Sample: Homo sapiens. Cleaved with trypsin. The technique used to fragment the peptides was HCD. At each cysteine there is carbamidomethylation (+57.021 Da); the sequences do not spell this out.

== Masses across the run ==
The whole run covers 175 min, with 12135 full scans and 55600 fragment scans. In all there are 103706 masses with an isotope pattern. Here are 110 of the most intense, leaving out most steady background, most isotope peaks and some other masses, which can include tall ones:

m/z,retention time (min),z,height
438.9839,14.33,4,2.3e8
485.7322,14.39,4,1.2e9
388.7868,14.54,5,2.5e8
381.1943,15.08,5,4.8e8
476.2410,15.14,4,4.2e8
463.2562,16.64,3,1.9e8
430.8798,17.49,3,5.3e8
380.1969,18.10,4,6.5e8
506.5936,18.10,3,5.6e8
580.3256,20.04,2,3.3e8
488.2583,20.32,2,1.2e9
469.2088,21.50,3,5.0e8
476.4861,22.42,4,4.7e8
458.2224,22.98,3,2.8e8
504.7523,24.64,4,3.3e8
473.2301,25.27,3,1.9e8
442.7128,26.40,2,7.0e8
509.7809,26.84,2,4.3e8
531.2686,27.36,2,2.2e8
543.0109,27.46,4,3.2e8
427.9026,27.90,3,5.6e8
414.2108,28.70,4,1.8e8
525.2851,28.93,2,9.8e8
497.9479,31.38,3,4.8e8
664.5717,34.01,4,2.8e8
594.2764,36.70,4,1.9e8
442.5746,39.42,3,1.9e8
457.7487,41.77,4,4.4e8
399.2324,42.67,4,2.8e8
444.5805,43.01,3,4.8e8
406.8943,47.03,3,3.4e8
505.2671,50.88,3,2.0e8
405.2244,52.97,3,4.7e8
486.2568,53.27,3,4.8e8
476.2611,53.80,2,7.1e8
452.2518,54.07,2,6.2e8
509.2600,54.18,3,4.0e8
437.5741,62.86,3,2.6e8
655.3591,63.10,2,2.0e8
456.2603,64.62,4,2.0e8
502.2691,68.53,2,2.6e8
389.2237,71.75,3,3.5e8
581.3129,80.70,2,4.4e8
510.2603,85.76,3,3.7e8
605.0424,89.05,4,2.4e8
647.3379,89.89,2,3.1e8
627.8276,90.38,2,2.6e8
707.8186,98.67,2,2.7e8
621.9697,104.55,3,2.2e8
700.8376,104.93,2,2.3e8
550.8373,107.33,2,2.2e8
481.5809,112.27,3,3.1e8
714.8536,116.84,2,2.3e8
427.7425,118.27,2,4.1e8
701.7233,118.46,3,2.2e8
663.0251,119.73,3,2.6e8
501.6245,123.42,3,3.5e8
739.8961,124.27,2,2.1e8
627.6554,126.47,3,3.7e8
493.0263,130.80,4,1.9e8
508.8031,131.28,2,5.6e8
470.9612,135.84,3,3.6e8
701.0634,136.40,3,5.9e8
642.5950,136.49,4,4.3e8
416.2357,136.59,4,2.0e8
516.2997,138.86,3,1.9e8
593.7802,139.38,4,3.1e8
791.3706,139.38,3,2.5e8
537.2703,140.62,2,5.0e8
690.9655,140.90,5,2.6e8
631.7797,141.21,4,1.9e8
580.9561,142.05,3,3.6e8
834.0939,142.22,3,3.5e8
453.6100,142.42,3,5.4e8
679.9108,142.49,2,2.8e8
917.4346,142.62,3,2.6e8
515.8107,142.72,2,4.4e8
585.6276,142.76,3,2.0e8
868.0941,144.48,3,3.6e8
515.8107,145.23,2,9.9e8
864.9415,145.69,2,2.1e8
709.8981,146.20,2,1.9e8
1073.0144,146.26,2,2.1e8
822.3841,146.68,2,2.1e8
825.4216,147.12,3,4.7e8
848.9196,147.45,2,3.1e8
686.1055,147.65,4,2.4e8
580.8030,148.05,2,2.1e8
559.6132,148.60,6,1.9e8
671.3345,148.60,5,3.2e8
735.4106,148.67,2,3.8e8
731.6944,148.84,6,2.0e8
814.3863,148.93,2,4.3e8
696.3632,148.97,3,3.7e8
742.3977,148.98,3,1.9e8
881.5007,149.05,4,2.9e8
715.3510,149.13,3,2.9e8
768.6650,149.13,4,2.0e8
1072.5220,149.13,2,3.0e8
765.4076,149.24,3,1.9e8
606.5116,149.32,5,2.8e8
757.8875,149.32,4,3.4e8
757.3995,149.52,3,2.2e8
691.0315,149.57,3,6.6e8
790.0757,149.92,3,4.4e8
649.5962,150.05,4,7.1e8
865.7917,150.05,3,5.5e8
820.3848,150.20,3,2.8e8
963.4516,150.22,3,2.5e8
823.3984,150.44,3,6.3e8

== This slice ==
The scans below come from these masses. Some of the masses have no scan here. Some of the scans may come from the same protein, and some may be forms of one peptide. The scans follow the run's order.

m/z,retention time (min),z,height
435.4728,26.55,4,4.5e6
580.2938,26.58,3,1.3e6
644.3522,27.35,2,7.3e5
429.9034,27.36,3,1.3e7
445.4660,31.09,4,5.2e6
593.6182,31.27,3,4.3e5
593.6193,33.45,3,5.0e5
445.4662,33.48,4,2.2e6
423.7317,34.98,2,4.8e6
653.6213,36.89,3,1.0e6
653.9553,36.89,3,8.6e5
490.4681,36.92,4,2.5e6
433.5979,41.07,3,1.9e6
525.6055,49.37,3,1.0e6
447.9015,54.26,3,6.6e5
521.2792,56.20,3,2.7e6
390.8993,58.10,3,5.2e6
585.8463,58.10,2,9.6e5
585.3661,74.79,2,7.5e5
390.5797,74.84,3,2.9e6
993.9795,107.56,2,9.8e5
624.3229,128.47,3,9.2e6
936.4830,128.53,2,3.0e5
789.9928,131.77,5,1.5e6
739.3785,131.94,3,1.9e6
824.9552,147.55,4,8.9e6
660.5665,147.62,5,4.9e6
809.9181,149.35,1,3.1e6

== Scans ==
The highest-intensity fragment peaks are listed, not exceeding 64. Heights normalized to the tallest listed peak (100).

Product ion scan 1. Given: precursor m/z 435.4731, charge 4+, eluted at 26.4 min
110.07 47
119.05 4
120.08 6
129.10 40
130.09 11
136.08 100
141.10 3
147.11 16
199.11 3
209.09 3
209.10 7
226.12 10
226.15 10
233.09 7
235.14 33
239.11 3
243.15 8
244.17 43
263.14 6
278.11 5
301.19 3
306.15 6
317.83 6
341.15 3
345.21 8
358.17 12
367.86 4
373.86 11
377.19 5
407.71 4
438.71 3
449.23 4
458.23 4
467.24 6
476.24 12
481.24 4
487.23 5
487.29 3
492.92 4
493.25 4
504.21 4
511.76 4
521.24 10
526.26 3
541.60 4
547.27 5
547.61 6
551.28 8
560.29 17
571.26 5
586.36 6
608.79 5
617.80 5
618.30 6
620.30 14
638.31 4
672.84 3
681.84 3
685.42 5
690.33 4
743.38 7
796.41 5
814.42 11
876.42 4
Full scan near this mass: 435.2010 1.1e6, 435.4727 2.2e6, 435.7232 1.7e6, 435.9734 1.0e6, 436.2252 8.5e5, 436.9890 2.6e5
Assignments:
y1 +K: 147.11
y2 +P: 244.17
y3 +T: 345.21
y6 +FNH: 743.38
y7 +A: 814.42
y7++: 407.71
y8++ +H: 476.24
y8+++: 317.83
y9++ +A: 511.76
y10++ +P: 560.29
y10+++: 373.86
y11++ +D: 617.80
y13+++ +NK: 492.92
y14+++ +Y: 547.27
b2 +VY: 263.14
b5 +NKD: 620.30
y1-H2O: 129.10
y1-NH3: 130.09
y2-H2O: 226.15
y7-H2O: 796.41
y8-H2O++: 467.24
y10-H2O++: 551.28
y11-H2O++: 608.79
y12-H2O++: 672.84
a2: 235.14
int TP: 199.11
int AH: 209.10
int HT: 239.11
int NK: 243.15
int YN: 278.11
int PAH: 306.15
int NKD: 358.17
int YNKD: 521.24
int PAHAFN: 638.31
Imm-H: 110.07
Imm-F: 120.08
Imm-Y: 136.08
y13+++ 13C: 493.25
y14+++ 13C: 547.61
y11++ 13C: 618.30
Best candidate: VYNKDPAHAFNHTPK
Probability correct: 99%
Source protein: Sickle tail protein homolog (KIAA1217, Q5T5P2)

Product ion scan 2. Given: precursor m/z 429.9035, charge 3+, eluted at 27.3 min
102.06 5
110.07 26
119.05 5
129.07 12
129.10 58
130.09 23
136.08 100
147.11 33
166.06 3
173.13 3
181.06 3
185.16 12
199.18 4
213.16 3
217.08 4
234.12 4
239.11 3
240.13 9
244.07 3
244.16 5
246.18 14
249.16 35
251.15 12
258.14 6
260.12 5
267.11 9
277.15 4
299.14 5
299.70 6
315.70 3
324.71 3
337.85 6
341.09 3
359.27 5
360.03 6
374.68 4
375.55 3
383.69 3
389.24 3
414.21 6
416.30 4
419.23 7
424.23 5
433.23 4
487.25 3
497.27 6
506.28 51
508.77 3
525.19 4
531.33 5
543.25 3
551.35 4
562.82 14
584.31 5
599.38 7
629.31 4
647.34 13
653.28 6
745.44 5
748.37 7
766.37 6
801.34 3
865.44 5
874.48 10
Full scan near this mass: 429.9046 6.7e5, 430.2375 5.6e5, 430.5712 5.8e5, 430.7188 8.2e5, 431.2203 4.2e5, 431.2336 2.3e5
Assignments:
y1 +K: 147.11
y2 +V: 246.18
y3 +I: 359.27
y6 +EEK: 745.44
y7 +E: 874.48
y8++ +H: 506.28
y8+++: 337.85
y9++ +L: 562.82
y9+++: 375.55
b2 +YL: 277.15
b3 +H: 414.21
b4 +E: 543.25
b6 +EE: 801.34
y1-H2O: 129.10
y1-NH3: 130.09
y5-NH3: 599.38
y5-H2O++: 299.70
y8-H2O++: 497.27
a2: 249.16
precursor-NH3+++: 424.23
int IV-CO: 185.16
int IV: 213.16
int HE-CO: 239.11
int EK-H2O: 240.13
int LH: 251.15
int EK: 258.14
int HE: 267.11
int HEEE: 525.19
Imm-E: 102.06
Imm-H: 110.07
Imm-Y: 136.08
Best candidate: YLHEEEKIVK
Probability correct: 99%
Source protein: Sickle tail protein homolog (KIAA1217, Q5T5P2)

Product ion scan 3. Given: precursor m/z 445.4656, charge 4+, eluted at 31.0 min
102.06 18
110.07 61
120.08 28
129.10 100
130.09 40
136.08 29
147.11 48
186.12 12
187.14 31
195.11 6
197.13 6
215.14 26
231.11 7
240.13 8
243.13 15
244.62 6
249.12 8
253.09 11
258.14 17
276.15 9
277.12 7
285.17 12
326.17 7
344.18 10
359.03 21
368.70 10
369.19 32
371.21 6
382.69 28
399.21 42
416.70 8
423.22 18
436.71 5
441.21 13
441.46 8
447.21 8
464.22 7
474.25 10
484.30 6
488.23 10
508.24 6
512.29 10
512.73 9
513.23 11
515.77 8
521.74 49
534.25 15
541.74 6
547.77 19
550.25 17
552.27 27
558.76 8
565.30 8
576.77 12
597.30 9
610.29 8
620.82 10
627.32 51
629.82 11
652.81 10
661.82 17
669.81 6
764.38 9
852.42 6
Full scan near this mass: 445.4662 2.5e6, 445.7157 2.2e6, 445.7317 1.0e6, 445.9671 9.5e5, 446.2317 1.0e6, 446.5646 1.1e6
Assignments:
y1 +K: 147.11
y2 +E: 276.15
y3 +F: 423.22
y4 +E: 552.27
y6++ +GK: 369.19
y7 +N(deam): 852.42
y8++ +Y: 508.24
y9++ +H: 576.77
b2 +RQ: 285.17
b3 +N: 399.21
b4 +L: 512.29
b5 +D: 627.32
b6 +H: 764.38
b6++: 382.69
b7++ +Y: 464.22
b8++ +N(deam): 521.74
b9++ +G: 550.25
y1-H2O: 129.10
y1-NH3: 130.09
y2-H2O: 258.14
y4-H2O: 534.25
b5-NH3: 610.29
b8-H2O++: 512.73
b8-NH3++: 513.23
b11-H2O++: 669.81
a3: 371.21
a4: 484.30
precursor-NH3++++: 441.21
int GK: 186.12
int EF-CO: 249.12
int DH: 253.09
int EF: 277.12
Imm-E: 102.06
Imm-H: 110.07
Imm-F: 120.08
Imm-Y: 136.08
precursor-NH3++++ 13C: 441.46
Best candidate: RQNLDHYN(deam)GKEFEK
Probability correct: 99%
Source protein: Sickle tail protein homolog (KIAA1217, Q5T5P2)

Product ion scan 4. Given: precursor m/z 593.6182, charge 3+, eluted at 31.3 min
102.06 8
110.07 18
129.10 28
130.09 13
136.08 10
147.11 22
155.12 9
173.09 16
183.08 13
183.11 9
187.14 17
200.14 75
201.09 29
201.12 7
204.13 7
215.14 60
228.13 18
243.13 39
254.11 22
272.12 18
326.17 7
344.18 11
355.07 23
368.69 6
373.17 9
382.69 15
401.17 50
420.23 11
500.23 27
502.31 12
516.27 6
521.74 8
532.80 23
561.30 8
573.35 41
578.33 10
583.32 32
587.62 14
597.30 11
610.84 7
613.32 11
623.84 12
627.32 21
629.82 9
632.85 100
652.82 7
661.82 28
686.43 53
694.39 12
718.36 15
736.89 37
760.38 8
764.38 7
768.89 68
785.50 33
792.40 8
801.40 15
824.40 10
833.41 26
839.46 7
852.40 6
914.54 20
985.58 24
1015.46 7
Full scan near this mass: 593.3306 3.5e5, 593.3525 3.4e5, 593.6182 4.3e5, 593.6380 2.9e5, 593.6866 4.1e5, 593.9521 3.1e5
Same neutral mass as scan 3, at another charge and at about the same time. Shared peaks include scan 3's b5, b6, b6++, b8++, y1 and y7.
Assignments:
y1 +K: 147.11
y7: 852.40
y8 +Y: 1015.46
b5: 627.32
b6 +H: 764.38
b6++: 382.69
b8++ +YN(deam): 521.74
y1-H2O: 129.10
y1-NH3: 130.09
precursor-H2O+++: 587.62
Imm-E: 102.06
Imm-H: 110.07
Imm-Y: 136.08
Best candidate: RQNLDHYN(deam)GKEFEK
Probability correct: 50%
Source protein: Sickle tail protein homolog (KIAA1217, Q5T5P2), if the peptide is right

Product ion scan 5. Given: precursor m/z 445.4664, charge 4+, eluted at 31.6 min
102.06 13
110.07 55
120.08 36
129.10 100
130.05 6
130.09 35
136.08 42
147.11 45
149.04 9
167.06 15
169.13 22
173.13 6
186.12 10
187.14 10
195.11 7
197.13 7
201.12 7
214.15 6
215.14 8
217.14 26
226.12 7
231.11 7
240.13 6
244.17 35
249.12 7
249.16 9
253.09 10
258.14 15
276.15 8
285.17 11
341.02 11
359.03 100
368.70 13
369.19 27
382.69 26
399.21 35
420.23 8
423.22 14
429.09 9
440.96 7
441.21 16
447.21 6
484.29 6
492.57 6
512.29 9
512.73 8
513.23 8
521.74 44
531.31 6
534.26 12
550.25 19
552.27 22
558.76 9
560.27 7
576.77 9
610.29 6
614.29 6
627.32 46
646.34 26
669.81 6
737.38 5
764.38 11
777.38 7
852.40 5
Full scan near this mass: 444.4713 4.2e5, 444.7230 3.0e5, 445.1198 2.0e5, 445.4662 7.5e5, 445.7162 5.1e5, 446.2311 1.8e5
Same precursor as scan 3. Recurring here: that scan's b9++, y1, y2, y3, y4, y6++, y7 and y9++.
Assignments:
y1 +K: 147.11
y2 +E: 276.15
y3 +F: 423.22
y4 +E: 552.27
y6 +GK: 737.38
y6++: 369.19
y7 +N(deam): 852.40
y9++ +HY: 576.77
b2 +RQ: 285.17
b3 +N: 399.21
b4 +L: 512.29
b5 +D: 627.32
b6 +H: 764.38
b6++: 382.69
b8++ +YN(deam): 521.74
b9++ +G: 550.25
b10++ +K: 614.29
y1-H2O: 129.10
y1-NH3: 130.09
y2-H2O: 258.14
y4-H2O: 534.26
b5-NH3: 610.29
b8-H2O++: 512.73
b8-NH3++: 513.23
b11-H2O++: 669.81
precursor-H2O++++: 440.96
precursor-NH3++++: 441.21
int GK: 186.12
int DH: 253.09
Imm-E: 102.06
Imm-H: 110.07
Imm-F: 120.08
Imm-Y: 136.08
Best candidate: RQNLDHYN(deam)GKEFEK
Probability correct: 99%
Source protein: Sickle tail protein homolog (KIAA1217, Q5T5P2)

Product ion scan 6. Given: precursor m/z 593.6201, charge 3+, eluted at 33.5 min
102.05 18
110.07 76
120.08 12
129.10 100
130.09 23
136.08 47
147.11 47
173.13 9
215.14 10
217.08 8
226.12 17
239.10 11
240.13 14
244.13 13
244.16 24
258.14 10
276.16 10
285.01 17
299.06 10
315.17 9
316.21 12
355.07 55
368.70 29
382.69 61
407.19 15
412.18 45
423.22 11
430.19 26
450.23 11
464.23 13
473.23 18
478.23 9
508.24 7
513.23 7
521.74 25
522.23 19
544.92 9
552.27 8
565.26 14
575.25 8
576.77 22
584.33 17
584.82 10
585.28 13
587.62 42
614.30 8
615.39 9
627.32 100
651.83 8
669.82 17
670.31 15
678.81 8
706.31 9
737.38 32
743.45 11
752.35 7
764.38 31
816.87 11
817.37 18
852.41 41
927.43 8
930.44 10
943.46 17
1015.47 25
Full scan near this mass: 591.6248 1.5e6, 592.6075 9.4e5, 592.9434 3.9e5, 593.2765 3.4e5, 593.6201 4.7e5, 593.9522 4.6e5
Same neutral mass as scan 5, in a different charge state, but 2 min later. Recurring here: scan 5's b10++, y1, y2, y3, y4, y6, y7 and y9++.
Assignments:
y1 +K: 147.11
y2 +E: 276.16
y3 +F: 423.22
y4 +E: 552.27
y6 +GK: 737.38
y7 +N(deam): 852.41
y8 +Y: 1015.47
y8++: 508.24
y9++ +H: 576.77
b5: 627.32
b6 +H: 764.38
b6++: 382.69
b7 +Y: 927.43
b7++: 464.23
b8++ +N(deam): 521.74
b10++ +GK: 614.30
b11++ +E: 678.81
b12++ +F: 752.35
b13++ +E: 816.87
y1-H2O: 129.10
y1-NH3: 130.09
y2-H2O: 258.14
b8-NH3++: 513.23
b11-H2O++: 669.82
b11-NH3++: 670.31
precursor-H2O+++: 587.62
int GKE: 315.17
int N(deam)GKE: 430.19
Imm-E: 102.05
Imm-H: 110.07
Imm-F: 120.08
Imm-Y: 136.08
b13++ 13C: 817.37
Best candidate: RQNLDHYN(deam)GKEFEK
Probability correct: 99%
Source protein: Sickle tail protein homolog (KIAA1217, Q5T5P2)

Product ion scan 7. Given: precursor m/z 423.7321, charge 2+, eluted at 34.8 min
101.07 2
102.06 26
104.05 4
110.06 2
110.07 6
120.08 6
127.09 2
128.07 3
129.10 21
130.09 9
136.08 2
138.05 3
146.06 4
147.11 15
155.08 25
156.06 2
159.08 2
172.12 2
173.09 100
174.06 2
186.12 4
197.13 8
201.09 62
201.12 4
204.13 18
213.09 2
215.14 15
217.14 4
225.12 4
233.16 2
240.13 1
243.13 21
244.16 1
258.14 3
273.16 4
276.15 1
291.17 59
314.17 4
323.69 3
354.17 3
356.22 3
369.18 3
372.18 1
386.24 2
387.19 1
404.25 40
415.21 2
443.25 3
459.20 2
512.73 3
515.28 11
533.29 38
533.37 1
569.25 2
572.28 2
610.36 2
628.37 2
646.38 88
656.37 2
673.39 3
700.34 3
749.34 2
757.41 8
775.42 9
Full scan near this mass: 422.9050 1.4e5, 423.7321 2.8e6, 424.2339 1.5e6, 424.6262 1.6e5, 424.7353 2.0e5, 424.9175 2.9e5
Assignments:
y1 +K: 147.11
y2 +G: 204.13
y3 +S: 291.17
y4 +I: 404.25
y5 +E: 533.29
y6 +L: 646.38
y6++: 323.69
y7 +E: 775.42
b2 +AE: 201.09
b3 +L: 314.17
b7: 700.34
y1-H2O: 129.10
y1-NH3: 130.09
y2-H2O: 186.12
y3-H2O: 273.16
y4-H2O: 386.24
y5-H2O: 515.28
y5-H2O++: 258.14
y6-H2O: 628.37
y7-H2O: 757.41
a2: 173.09
int IS: 201.12
int EL-CO: 215.14
int EL-H2O: 225.12
int EL: 243.13
int ELE-H2O: 354.17
int LEI: 356.22
int ELE: 372.18
int EISG: 387.19
int LEIS: 443.25
Imm-E: 102.06
Best candidate: AELEISGK
Probability correct: 99%
Source protein: Sickle tail protein homolog (KIAA1217, Q5T5P2) (or a close relative)

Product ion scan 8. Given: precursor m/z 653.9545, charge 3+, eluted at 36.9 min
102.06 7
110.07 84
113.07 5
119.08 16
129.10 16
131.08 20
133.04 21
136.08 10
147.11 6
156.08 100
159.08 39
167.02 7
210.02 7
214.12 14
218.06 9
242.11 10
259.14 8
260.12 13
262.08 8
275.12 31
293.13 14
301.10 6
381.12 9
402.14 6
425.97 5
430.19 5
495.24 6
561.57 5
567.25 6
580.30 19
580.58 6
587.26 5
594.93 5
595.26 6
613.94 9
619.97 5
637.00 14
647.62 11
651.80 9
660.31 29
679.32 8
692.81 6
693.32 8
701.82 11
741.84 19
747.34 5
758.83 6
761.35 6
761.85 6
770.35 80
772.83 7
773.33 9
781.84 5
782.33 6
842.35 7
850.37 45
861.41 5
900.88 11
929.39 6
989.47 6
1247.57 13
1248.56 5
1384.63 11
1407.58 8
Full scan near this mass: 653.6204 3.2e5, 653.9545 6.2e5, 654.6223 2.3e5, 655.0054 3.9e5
Assignments:
y1 +H: 156.08
y2 +H: 293.13
y3 +H: 430.19
y6 +FRQ: 861.41
y7 +Q: 989.47
y7++: 495.24
y9++ +GL: 580.30
y10++ +C: 660.31
y11++ +Y: 741.84
y12++ +G: 770.35
y13++ +C: 850.37
y13+++: 567.25
y14++ +T: 900.88
y15++ +G: 929.39
b2 +TG: 159.08
b3 +T: 260.12
y2-H2O: 275.12
y10-NH3++: 651.80
y12-NH3++: 761.85
b3-H2O: 242.11
b4-H2O: 402.14
a2: 131.08
precursor-H2O+++: 647.62
int CG: 218.06
int TC: 262.08
int CGY: 381.12
Imm-H: 110.07
Imm-C(cam): 133.04
Imm-Y: 136.08
Best candidate: TGTCGYCGLQFRQHHH at M+1
Probability correct: 99%
Source protein: NADH dehydrogenase [ubiquinone] iron-sulfur protein 6, mitochondrial (NDUFS6, O75380)

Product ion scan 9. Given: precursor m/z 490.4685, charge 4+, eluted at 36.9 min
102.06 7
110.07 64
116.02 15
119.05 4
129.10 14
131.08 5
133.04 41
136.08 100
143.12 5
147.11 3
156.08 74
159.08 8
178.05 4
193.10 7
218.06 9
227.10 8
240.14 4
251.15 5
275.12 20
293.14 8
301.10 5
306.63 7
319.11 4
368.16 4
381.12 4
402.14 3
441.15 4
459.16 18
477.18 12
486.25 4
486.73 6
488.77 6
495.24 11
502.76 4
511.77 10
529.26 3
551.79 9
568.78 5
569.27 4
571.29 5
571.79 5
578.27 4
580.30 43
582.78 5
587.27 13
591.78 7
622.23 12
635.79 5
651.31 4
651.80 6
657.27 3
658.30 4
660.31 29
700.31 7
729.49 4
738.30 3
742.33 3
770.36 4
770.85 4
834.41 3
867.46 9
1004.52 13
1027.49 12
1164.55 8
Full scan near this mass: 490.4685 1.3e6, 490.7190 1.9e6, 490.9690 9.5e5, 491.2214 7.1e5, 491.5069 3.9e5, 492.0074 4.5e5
Assignments:
y1 +H: 156.08
y2 +H: 293.14
y7++: 495.24
y8++ +L: 551.79
y9++ +G: 580.30
y10++ +C: 660.31
y12++ +GY: 770.36
b2 +TG: 159.08
b5 +TCG: 477.18
y2-H2O: 275.12
y7-NH3++: 486.73
y9-NH3++: 571.79
y10-NH3++: 651.80
b4-H2O: 402.14
b5-H2O: 459.16
b6-H2O: 622.23
a2: 131.08
int CG: 218.06
int GTC-H2O: 301.10
int GTC: 319.11
int CGY: 381.12
Imm-H: 110.07
Imm-C(cam): 133.04
Imm-Y: 136.08
y12++ 13C: 770.85
Best candidate: TGTCGYCGLQFRQHHH
Probability correct: 95%
Source protein: NADH dehydrogenase [ubiquinone] iron-sulfur protein 6, mitochondrial (NDUFS6, O75380)

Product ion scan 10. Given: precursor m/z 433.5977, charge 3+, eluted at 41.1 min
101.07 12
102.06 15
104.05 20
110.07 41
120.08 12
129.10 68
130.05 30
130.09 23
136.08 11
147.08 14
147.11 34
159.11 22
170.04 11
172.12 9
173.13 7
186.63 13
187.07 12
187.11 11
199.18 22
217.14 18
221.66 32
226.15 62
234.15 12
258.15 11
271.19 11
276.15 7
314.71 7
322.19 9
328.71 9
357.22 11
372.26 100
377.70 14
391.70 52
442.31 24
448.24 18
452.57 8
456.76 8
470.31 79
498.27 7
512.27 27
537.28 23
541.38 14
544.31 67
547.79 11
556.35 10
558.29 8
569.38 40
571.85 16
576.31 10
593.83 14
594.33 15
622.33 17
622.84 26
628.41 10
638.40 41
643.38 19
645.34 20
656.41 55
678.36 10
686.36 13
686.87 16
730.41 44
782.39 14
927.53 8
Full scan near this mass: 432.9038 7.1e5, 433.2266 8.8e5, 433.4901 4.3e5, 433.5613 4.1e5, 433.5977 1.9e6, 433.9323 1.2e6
Assignments:
y1 +K: 147.11
y3 +PK: 372.26
y3++: 186.63
y5 +GD: 544.31
y6 +V: 643.38
y6++: 322.19
y7 +S: 730.41
b3 +LRS: 357.22
b4 +I: 470.31
b5 +V: 569.38
b6 +S: 656.41
b6++: 328.71
y1-H2O: 129.10
y1-NH3: 130.09
b6-H2O: 638.40
a4: 442.31
a5: 541.38
a6: 628.41
Best candidate: LRSIVSVGDPKK
Probability correct: 99%
Source protein: Serine/threonine-protein kinase PAK 1 (PAK1, Q13153) (or a close relative)

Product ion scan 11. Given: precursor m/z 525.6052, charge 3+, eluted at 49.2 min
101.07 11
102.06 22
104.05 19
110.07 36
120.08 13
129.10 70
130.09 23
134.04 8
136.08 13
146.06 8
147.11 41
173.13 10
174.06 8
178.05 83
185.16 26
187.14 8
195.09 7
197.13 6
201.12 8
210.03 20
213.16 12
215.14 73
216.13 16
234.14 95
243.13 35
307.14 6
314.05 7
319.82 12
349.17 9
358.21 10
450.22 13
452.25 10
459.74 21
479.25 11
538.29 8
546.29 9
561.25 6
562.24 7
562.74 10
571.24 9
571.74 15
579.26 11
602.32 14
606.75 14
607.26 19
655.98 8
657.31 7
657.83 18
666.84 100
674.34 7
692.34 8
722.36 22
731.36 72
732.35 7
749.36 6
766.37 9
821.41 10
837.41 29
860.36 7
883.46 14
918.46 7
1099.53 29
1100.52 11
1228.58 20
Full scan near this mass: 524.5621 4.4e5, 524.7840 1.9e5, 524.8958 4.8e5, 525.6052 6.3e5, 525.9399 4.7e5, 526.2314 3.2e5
Assignments:
y1 +K: 147.11
y2 +S: 234.14
y3 +D: 349.17
y4 +T: 450.22
y5 +E: 579.26
y6 +L: 692.34
y9++ +NRL: 538.29
y10++ +Q: 602.32
y11++ +E: 666.84
y12++ +E: 731.36
b2 +LE: 243.13
b7: 883.46
y1-H2O: 129.10
y1-NH3: 130.09
y2-H2O: 216.13
y5-H2O: 561.25
y5-NH3: 562.24
y11-H2O++: 657.83
y12-H2O++: 722.36
a2: 215.14
Imm-Q: 101.07
Imm-E: 102.06
Best candidate: LEEQNRLLETDSK
Probability correct: 99%
Source protein: Ecotropic viral integration site 5 protein homolog (EVI5, O60447)

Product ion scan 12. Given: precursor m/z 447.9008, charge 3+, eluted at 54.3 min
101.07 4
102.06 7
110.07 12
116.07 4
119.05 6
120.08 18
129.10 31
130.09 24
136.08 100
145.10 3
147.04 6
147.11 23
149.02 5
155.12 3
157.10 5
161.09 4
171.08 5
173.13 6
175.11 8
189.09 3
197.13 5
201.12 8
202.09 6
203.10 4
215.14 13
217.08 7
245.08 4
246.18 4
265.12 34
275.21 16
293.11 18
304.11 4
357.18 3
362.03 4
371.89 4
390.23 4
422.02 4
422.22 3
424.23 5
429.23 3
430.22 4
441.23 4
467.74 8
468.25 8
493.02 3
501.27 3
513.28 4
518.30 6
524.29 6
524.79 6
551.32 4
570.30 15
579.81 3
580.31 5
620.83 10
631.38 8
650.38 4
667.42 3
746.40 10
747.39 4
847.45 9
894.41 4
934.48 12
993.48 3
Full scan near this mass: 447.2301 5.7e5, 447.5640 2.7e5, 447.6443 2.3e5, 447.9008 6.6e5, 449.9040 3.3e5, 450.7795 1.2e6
Assignments:
y1 +K: 147.11
y2 +V: 246.18
y3++ +F: 197.13
y9++: 513.28
y10++ +N: 570.30
y11++ +T: 620.83
b2 +TT: 203.10
y1-H2O: 129.10
y1-NH3: 130.09
y5-NH3: 580.31
a2: 175.11
Imm-Q: 101.07
Imm-F: 120.08
Best candidate: TTNQSRGFGFVK
Probability correct: 99%
Source protein: DAZ-associated protein 1 (DAZAP1, Q96EP5)

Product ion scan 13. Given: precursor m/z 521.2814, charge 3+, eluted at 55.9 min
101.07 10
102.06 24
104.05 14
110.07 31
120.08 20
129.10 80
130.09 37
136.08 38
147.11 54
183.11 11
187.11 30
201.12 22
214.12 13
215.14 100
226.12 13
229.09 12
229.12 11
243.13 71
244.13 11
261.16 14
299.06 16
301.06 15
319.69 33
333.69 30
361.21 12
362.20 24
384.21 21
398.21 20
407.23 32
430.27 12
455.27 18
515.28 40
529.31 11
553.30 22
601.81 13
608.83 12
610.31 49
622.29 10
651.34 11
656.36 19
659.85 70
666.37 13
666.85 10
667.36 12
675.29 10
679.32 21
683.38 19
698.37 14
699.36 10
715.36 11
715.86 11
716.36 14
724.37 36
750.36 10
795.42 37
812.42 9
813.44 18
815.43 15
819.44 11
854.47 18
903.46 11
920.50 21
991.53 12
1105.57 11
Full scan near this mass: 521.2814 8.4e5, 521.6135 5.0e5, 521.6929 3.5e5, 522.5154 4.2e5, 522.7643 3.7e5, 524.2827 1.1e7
Assignments:
y1 +K: 147.11
y2 +N: 261.16
y3 +T: 362.20
y7: 819.44
y8 +T: 920.50
y9 +A: 991.53
y10 +N: 1105.57
y10++: 553.30
y11++ +N: 610.31
y12++ +V: 659.85
y13++ +E: 724.37
b2 +IE: 243.13
y1-H2O: 129.10
y1-NH3: 130.09
y11-NH3++: 601.81
y12-NH3++: 651.34
y13-H2O++: 715.36
y13-NH3++: 715.86
a2: 215.14
int EV-CO: 201.12
int VN: 214.12
int NN: 229.09
int EV: 229.12
Imm-E: 102.06
Imm-M: 104.05
y13-NH3++ 13C: 716.36
Best candidate: IEVNNATARVMTNK at M+1
Probability correct: 90%
Source protein: RNA binding protein fox-1 homolog 2 (RBFOX2, O43251) (or a close relative)

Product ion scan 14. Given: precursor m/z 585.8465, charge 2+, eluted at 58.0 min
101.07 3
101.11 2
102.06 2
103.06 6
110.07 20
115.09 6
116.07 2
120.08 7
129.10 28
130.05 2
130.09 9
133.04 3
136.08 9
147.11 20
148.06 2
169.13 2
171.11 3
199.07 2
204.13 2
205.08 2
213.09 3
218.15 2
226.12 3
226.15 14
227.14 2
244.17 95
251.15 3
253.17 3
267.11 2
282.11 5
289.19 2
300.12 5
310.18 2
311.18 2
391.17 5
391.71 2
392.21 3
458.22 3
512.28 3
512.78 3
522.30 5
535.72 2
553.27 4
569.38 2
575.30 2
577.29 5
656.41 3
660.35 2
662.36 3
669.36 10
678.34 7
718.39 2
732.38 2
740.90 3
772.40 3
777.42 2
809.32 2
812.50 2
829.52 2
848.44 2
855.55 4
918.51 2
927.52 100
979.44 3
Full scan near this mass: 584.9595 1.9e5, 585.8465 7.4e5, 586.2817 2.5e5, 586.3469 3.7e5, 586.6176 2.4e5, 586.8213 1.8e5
Relative to scan 10, the neutral mass is about 128.09 Da lighter. Shared peaks include that scan's b5, b6 and y1. Moved by the same mass: that scan's y3 to 244.17 (y2 here).
Assignments:
y1 +K: 147.11
y2 +P: 244.17
b5: 569.38
b6 +S: 656.41
b8 +VG: 812.50
b9 +D: 927.52
y1-H2O: 129.10
y1-NH3: 130.09
y2-H2O: 226.15
y2-NH3: 227.14
b2-NH3: 253.17
int DP: 213.09
Imm-K: 101.11
Best candidate: LRSIVSVGDPK
Probability correct: 99%
Source protein: Serine/threonine-protein kinase PAK 1 (PAK1, Q13153) (or a close relative)

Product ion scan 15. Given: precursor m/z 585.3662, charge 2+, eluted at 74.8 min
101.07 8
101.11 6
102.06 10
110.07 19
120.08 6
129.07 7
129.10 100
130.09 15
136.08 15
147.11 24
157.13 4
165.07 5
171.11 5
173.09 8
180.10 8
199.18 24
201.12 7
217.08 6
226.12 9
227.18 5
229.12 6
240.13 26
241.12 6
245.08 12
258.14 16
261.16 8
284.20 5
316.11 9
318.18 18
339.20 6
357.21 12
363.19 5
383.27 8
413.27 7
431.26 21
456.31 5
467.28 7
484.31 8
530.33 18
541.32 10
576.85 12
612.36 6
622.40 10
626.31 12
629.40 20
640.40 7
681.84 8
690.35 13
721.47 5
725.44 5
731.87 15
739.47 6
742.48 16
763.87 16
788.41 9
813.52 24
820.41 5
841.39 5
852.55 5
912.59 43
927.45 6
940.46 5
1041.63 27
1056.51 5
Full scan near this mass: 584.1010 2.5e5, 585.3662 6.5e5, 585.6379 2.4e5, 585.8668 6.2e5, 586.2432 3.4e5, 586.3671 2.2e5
Assignments:
y1 +K: 147.11
y2 +N: 261.16
y3 +G: 318.18
y4 +L: 431.26
y5 +V: 530.33
y6 +V: 629.40
y7 +I: 742.48
y8 +A: 813.52
y9 +V: 912.59
y10 +E: 1041.63
b2 +KE: 258.14
b3 +V: 357.21
b6 +AIV: 640.40
b7 +V: 739.47
b8 +L: 852.55
y1-H2O: 129.10
y1-NH3: 130.09
b2-H2O: 240.13
b2-NH3: 241.12
b3-H2O: 339.20
a1: 101.11
precursor-NH3++: 576.85
int VA: 171.11
int EV-CO: 201.12
int EV: 229.12
int VAI: 284.20
int VAIV: 383.27
Imm-E: 102.06
Best candidate: KEVAIVVLGNK
Probability correct: 99%
Source protein: NF-kappa-B inhibitor-interacting Ras-like protein 1 (NKIRAS1, Q9NYS0)

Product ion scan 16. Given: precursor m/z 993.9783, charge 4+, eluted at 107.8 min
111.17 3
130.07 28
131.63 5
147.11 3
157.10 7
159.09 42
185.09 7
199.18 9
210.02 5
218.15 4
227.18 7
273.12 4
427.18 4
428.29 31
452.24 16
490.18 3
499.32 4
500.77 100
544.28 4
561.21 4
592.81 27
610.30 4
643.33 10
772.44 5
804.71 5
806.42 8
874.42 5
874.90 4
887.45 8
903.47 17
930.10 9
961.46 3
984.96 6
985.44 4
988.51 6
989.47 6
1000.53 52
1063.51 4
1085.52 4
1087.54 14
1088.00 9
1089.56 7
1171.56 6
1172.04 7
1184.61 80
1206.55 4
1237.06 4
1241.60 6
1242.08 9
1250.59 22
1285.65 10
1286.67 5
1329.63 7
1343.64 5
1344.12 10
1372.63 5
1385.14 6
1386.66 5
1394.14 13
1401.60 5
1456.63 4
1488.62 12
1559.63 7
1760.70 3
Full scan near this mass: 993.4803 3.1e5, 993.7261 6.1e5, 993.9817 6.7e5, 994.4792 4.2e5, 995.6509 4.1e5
Assignments:
y1 +K: 147.11
y6: 610.30
y8 +PV: 806.42
y9 +P: 903.47
y9++: 452.24
y10 +P: 1000.53
y10++: 500.77
y11++ +S: 544.28
y12 +P: 1184.61
y12++: 592.81
y13 +T: 1285.65
y13++: 643.33
b5: 490.18
b6 +A: 561.21
b17++: 874.42
b23++: 1171.56
b25++ +SA: 1250.59
b27++ +WT: 1394.14
b24-NH3++: 1206.55
b25-NH3++: 1242.08
b27-H2O++: 1385.14
int PS-CO: 157.10
int PS: 185.09
int PAEE: 427.18
Imm-W: 159.09
Best candidate: ASSEDAGPSPQTRATKYPAEEPASAWTPSPPPVTTSSSK at M+2
Probability correct: 90%
Source protein: Sickle tail protein homolog (KIAA1217, Q5T5P2)

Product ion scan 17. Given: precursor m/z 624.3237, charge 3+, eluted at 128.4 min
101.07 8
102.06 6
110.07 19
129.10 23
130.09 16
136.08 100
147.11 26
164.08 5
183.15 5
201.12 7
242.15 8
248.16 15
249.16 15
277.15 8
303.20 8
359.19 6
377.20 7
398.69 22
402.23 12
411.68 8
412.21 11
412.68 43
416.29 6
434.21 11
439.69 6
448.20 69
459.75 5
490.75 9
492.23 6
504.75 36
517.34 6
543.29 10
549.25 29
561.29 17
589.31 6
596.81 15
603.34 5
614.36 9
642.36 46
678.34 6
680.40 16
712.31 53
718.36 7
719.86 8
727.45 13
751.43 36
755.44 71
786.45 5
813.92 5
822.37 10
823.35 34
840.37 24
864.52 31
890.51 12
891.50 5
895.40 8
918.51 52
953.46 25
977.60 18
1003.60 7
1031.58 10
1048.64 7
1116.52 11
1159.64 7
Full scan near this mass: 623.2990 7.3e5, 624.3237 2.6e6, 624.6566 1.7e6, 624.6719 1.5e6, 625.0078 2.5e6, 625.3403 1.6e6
Assignments:
y1 +K: 147.11
y2 +T: 248.16
y3 +E: 377.20
y4 +D: 492.23
y5 +G: 549.25
y6 +Y: 712.31
y7 +Q: 840.37
y8 +L: 953.46
y9 +Y: 1116.52
b5: 543.29
b6 +V: 642.36
b7 +L: 755.44
b8 +Y: 918.51
b8++: 459.75
b9 +L: 1031.58
b10 +Q: 1159.64
y1-H2O: 129.10
y1-NH3: 130.09
y3-H2O: 359.19
y7-H2O: 822.37
y7-NH3: 823.35
y7-H2O++: 411.68
a1: 102.06
a6: 614.36
a7: 727.45
a8: 890.51
a9: 1003.60
int SL: 201.12
int LQ: 242.15
int LY-CO: 249.16
int LY: 277.15
Imm-Q: 101.07
Imm-Y: 136.08
Best candidate: ERSLGVLYLQYGDETK
Probability correct: 99%
Source protein: Sickle tail protein homolog (KIAA1217, Q5T5P2)

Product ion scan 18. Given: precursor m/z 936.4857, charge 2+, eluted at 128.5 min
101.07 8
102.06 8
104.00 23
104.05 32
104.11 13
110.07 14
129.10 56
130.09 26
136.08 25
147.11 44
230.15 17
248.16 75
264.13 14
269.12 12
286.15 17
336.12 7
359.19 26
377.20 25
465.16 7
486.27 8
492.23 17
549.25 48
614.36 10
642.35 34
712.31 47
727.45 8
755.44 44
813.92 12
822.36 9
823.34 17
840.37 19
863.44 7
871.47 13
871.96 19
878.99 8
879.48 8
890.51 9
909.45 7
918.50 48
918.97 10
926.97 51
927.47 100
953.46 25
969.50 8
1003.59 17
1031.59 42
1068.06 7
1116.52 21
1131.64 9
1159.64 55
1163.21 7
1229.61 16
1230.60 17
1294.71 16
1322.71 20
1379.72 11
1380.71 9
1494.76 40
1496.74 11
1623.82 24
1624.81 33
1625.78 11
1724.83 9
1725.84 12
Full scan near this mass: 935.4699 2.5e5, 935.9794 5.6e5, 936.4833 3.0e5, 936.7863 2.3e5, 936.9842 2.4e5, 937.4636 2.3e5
Assignments:
y1 +K: 147.11
y2 +T: 248.16
y3 +E: 377.20
y4 +D: 492.23
y5 +G: 549.25
y6 +Y: 712.31
y7 +Q: 840.37
y8 +L: 953.46
y9 +Y: 1116.52
y10 +L: 1229.61
b2 +ER: 286.15
b4 +SL: 486.27
b6 +GV: 642.35
b7 +L: 755.44
b8 +Y: 918.50
b9 +L: 1031.59
b10 +Q: 1159.64
b11 +Y: 1322.71
b12 +G: 1379.72
b13 +D: 1494.76
b15 +ET: 1724.83
y1-H2O: 129.10
y1-NH3: 130.09
y2-H2O: 230.15
y3-H2O: 359.19
y7-H2O: 822.36
y7-NH3: 823.34
b2-NH3: 269.12
a1: 102.06
a6: 614.36
a7: 727.45
a8: 890.51
a9: 1003.59
a10: 1131.64
a11: 1294.71
precursor-H2O++: 926.97
precursor-NH3++: 927.47
int YGD: 336.12
int YGDE: 465.16
Imm-Q: 101.07
Imm-Y: 136.08
y10 13C: 1230.60
b15 13C: 1725.84
Best candidate: ERSLGVLYLQYGDETK at M+1
Probability correct: 99%
Source protein: Sickle tail protein homolog (KIAA1217, Q5T5P2)

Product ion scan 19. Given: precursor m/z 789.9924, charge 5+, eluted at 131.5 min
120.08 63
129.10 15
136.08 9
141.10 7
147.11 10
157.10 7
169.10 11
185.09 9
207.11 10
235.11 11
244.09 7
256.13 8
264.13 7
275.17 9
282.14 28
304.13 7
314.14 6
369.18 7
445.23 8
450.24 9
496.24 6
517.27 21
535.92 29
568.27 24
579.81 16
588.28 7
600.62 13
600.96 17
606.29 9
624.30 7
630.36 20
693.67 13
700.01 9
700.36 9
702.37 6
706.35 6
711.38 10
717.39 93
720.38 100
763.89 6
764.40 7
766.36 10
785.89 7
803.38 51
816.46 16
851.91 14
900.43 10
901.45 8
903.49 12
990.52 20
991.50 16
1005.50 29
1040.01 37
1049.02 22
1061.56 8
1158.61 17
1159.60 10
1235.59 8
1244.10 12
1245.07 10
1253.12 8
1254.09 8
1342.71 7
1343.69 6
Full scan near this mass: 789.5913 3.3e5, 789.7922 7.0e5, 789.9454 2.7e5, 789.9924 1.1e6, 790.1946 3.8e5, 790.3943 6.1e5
Assignments:
y1 +K: 147.11
y3 +GA: 275.17
y5 +NQ: 517.27
y6 +L: 630.36
y7 +S: 717.39
y8 +V: 816.46
y9 +S: 903.49
y10 +S: 990.52
y11 +A: 1061.56
y12 +P: 1158.61
y12++: 579.81
y14 +PS: 1342.71
y15++ +P: 720.38
y16++ +S: 763.89
b4: 445.23
b7 +SFS: 766.36
b7+++: 256.13
b9++ +PQ: 496.24
b15++: 803.38
b15+++: 535.92
b16++ +P: 851.91
b16+++: 568.27
b17++ +P: 900.43
b17+++: 600.62
b19++ +PL: 1005.50
b20++ +S: 1049.02
y1-H2O: 129.10
y7-NH3: 700.36
y15-H2O++: 711.38
b3-H2O: 314.14
b20-H2O++: 1040.01
b24-H2O++: 1244.10
int AP-CO: 141.10
int SP-CO: 157.10
int AP: 169.10
int SP: 185.09
int SF-CO: 207.11
int SF: 235.11
int QN(deam): 244.09
int SPP-H2O: 264.13
int SPP: 282.14
int SSPP: 369.18
Imm-F: 120.08
b17+++ 13C: 600.96
y16++ 13C: 764.40
Best candidate: GHHLSFSPQSQN(deam)GRAPPPLSFSSSPPSPASSVSLNQGAK at M+2
Probability correct: 85%
Source protein: Sickle tail protein homolog (KIAA1217, Q5T5P2)

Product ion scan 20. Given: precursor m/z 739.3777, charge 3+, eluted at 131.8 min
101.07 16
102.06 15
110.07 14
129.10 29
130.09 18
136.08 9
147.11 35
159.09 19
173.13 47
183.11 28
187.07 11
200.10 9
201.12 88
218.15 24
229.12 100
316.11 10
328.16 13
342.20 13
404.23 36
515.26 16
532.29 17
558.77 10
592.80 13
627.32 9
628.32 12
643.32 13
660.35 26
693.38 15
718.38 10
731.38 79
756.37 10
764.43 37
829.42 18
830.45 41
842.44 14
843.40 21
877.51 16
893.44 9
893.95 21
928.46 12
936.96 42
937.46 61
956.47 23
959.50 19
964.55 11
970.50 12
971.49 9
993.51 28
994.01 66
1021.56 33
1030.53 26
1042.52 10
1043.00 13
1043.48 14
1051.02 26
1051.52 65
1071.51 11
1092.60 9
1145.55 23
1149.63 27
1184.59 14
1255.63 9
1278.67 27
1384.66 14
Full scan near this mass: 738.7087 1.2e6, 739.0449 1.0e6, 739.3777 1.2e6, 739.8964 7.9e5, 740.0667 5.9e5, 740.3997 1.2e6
Assignments:
y1 +K: 147.11
y2 +A: 218.15
y3 +W: 404.23
y4 +Q: 532.29
y5 +Q: 660.35
y6 +A: 731.38
y7 +V: 830.45
y8 +E: 959.50
y9 +A: 1030.53
y10 +D: 1145.55
y15++: 893.44
y16++ +S: 936.96
y17++ +L: 993.51
y18++ +D: 1051.02
b2 +ID: 229.12
b3 +L: 342.20
b7: 842.44
b8 +Q: 970.50
b10 +VD: 1184.59
b10++: 592.80
b11 +A: 1255.63
b11++: 628.32
b12 +E: 1384.66
y1-H2O: 129.10
y1-NH3: 130.09
y4-NH3: 515.26
y5-NH3: 643.32
a2: 201.12
int DA: 187.07
int AQ: 200.10
int DAE: 316.11
int AQQ: 328.16
Imm-Q: 101.07
Imm-E: 102.06
Imm-W: 159.09
y15++ 13C: 893.95
y16++ 13C: 937.46
y17++ 13C: 994.01
y18++ 13C: 1051.52
Best candidate: IDLSEQRQVDAEVAQQWAK at M+2
Probability correct: 99%
Source protein: NF-kappa-B inhibitor-interacting Ras-like protein 1 (NKIRAS1, Q9NYS0)

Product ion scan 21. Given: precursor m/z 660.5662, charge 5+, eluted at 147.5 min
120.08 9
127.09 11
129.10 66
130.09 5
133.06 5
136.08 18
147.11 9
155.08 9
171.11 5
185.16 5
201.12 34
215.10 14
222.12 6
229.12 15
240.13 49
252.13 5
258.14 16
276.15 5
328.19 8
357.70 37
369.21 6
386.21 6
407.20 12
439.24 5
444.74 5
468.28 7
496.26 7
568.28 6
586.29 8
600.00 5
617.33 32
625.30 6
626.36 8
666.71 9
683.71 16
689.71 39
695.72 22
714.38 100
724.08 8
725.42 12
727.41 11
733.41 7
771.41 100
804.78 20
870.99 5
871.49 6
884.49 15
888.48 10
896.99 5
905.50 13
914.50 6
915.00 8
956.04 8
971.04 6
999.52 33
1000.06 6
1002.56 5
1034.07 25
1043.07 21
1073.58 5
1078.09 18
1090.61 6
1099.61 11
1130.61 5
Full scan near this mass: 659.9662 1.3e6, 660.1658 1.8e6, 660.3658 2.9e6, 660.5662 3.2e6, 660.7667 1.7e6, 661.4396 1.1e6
Assignments:
y1 +K: 147.11
y2 +E: 276.15
y3 +M: 407.20
y5 +PL: 617.33
y6 +P: 714.38
y6++: 357.70
y7 +G: 771.41
y7++: 386.21
y8 +L: 884.49
y9 +D: 999.52
b2 +KE: 258.14
b6: 626.36
b7 +V: 725.42
b8 +Y: 888.48
b8++: 444.74
b10 +IE: 1130.61
b16++: 870.99
b17+++ +G: 600.00
b18++ +L: 956.04
b19+++ +S: 666.71
b20++ +S: 1043.07
b20+++: 695.72
b21++ +L: 1099.61
b21+++: 733.41
b23+++ +VD: 804.78
y1-H2O: 129.10
y1-NH3: 130.09
b2-H2O: 240.13
b20-H2O++: 1034.07
b21-H2O++: 1090.61
int PG-CO: 127.09
int PG: 155.08
int GL: 171.11
int LS: 201.12
int VD: 215.10
int DL: 229.12
int GPP: 252.13
int LVD: 328.19
int PGTL: 369.21
int PPLM: 439.24
int IEKP: 468.28
int PPLME: 568.28
Imm-Y: 136.08
b16++ 13C: 871.49
Best candidate: KEPGTLVYIEKPRSAAGLSSLVDLGPPLMEK at M+3
Probability correct: 99%
Source protein: Sickle tail protein homolog (KIAA1217, Q5T5P2)

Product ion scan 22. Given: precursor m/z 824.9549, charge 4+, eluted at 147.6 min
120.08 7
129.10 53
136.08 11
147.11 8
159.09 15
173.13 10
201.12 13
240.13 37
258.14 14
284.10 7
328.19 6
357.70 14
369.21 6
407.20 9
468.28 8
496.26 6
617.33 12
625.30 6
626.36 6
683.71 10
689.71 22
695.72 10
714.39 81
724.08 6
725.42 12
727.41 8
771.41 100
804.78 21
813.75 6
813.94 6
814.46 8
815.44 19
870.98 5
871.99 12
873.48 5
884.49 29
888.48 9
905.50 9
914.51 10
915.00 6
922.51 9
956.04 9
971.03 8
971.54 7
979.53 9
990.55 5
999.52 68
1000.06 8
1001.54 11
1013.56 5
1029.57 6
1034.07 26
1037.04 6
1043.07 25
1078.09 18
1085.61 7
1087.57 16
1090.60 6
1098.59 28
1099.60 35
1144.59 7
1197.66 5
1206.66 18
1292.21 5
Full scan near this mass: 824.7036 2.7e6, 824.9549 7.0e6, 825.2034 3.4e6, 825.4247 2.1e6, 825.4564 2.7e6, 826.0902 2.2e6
Assignments:
y1 +K: 147.11
y3 +ME: 407.20
y5 +PL: 617.33
y6 +P: 714.39
y6++: 357.70
y7 +G: 771.41
y8 +L: 884.49
y9 +D: 999.52
y10 +V: 1098.59
y16++: 813.94
y19++ +RSA: 971.03
y29+++: 1013.56
b2 +KE: 258.14
b7: 725.42
b8 +Y: 888.48
b16++: 870.98
b18++ +GL: 956.04
b20++ +SS: 1043.07
b20+++: 695.72
b21++ +L: 1099.60
b23++ +VD: 1206.66
b23+++: 804.78
y1-H2O: 129.10
b2-H2O: 240.13
b19-H2O++: 990.55
b20-H2O++: 1034.07
b21-H2O++: 1090.60
b23-H2O++: 1197.66
int LS-CO: 173.13
int LS: 201.12
int LVD: 328.19
int PGTL: 369.21
int IEKP: 468.28
Imm-Y: 136.08
Best candidate: KEPGTLVYIEKPRSAAGLSSLVDLGPPLMEK at M+1
Probability correct: 99%
Source protein: Sickle tail protein homolog (KIAA1217, Q5T5P2)

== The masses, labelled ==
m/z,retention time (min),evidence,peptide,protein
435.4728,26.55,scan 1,VYNKDPAHAFNHTPK,KIAA1217
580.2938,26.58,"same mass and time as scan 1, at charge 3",VYNKDPAHAFNHTPK,KIAA1217
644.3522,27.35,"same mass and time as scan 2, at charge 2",YLHEEEKIVK,KIAA1217
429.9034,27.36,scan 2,YLHEEEKIVK,KIAA1217
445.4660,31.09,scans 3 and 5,RQNLDHYN(deam)GKEFEK,KIAA1217
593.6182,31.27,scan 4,RQNLDHYN(deam)GKEFEK (uncertain),"KIAA1217, if the peptide is right"
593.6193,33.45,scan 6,RQNLDHYN(deam)GKEFEK,KIAA1217
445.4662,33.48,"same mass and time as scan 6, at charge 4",RQNLDHYN(deam)GKEFEK,KIAA1217
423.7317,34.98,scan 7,AELEISGK,KIAA1217 (or a close relative)
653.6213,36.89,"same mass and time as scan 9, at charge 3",TGTCGYCGLQFRQHHH,NDUFS6
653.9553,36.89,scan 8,TGTCGYCGLQFRQHHH at M+1,NDUFS6
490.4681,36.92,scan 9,TGTCGYCGLQFRQHHH,NDUFS6
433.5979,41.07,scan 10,LRSIVSVGDPKK,PAK1 (or a close relative)
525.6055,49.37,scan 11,LEEQNRLLETDSK,EVI5
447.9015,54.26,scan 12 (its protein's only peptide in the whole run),TTNQSRGFGFVK,DAZAP1 (rests on one peptide)
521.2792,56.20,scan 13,IEVNNATARVMTNK at M+1,RBFOX2 (or a close relative)
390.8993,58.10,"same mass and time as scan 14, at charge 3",LRSIVSVGDPK,PAK1 (or a close relative)
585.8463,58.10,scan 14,LRSIVSVGDPK,PAK1 (or a close relative)
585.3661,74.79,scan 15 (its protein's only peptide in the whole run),KEVAIVVLGNK,NKIRAS1 (rests on one peptide)
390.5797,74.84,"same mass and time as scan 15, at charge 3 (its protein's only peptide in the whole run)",KEVAIVVLGNK,NKIRAS1 (rests on one peptide)
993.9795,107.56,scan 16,ASSEDAGPSPQTRATKYPAEEPASAWTPSPPPVTTSSSK at M+2,KIAA1217
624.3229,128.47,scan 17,ERSLGVLYLQYGDETK,KIAA1217
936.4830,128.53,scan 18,ERSLGVLYLQYGDETK at M+1,KIAA1217
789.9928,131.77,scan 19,GHHLSFSPQSQN(deam)GRAPPPLSFSSSPPSPASSVSLNQGAK at M+2,KIAA1217
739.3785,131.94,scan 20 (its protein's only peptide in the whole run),IDLSEQRQVDAEVAQQWAK at M+2,NKIRAS1 (rests on one peptide)
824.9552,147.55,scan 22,KEPGTLVYIEKPRSAAGLSSLVDLGPPLMEK at M+1,KIAA1217
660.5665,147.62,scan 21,KEPGTLVYIEKPRSAAGLSSLVDLGPPLMEK at M+3,KIAA1217
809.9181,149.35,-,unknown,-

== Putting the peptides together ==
- Scans 1, 2, 3, 5, 6, 7, 16, 17, 18, 19, 21 and 22: 8 peptides of Sickle tail protein homolog (KIAA1217, Q5T5P2). These scans cover residues 181-196, 261-275, 513-543, 681-688, 714-723, 976-989, 1083-1121 and 1873-1911 of its 1943 residues. 1 of the peptides could also come from a close relative. Scan 4 may belong here too.
- Scans 10 and 14: 2 peptides of Serine/threonine-protein kinase PAK 1 (PAK1, Q13153). These scans cover residues 257-268 of its 545 residues. Each could also come from a close relative.
- Scans 15 and 20: 2 peptides of NF-kappa-B inhibitor-interacting Ras-like protein 1 (NKIRAS1, Q9NYS0). These scans cover residues 111-140 of its 192 residues.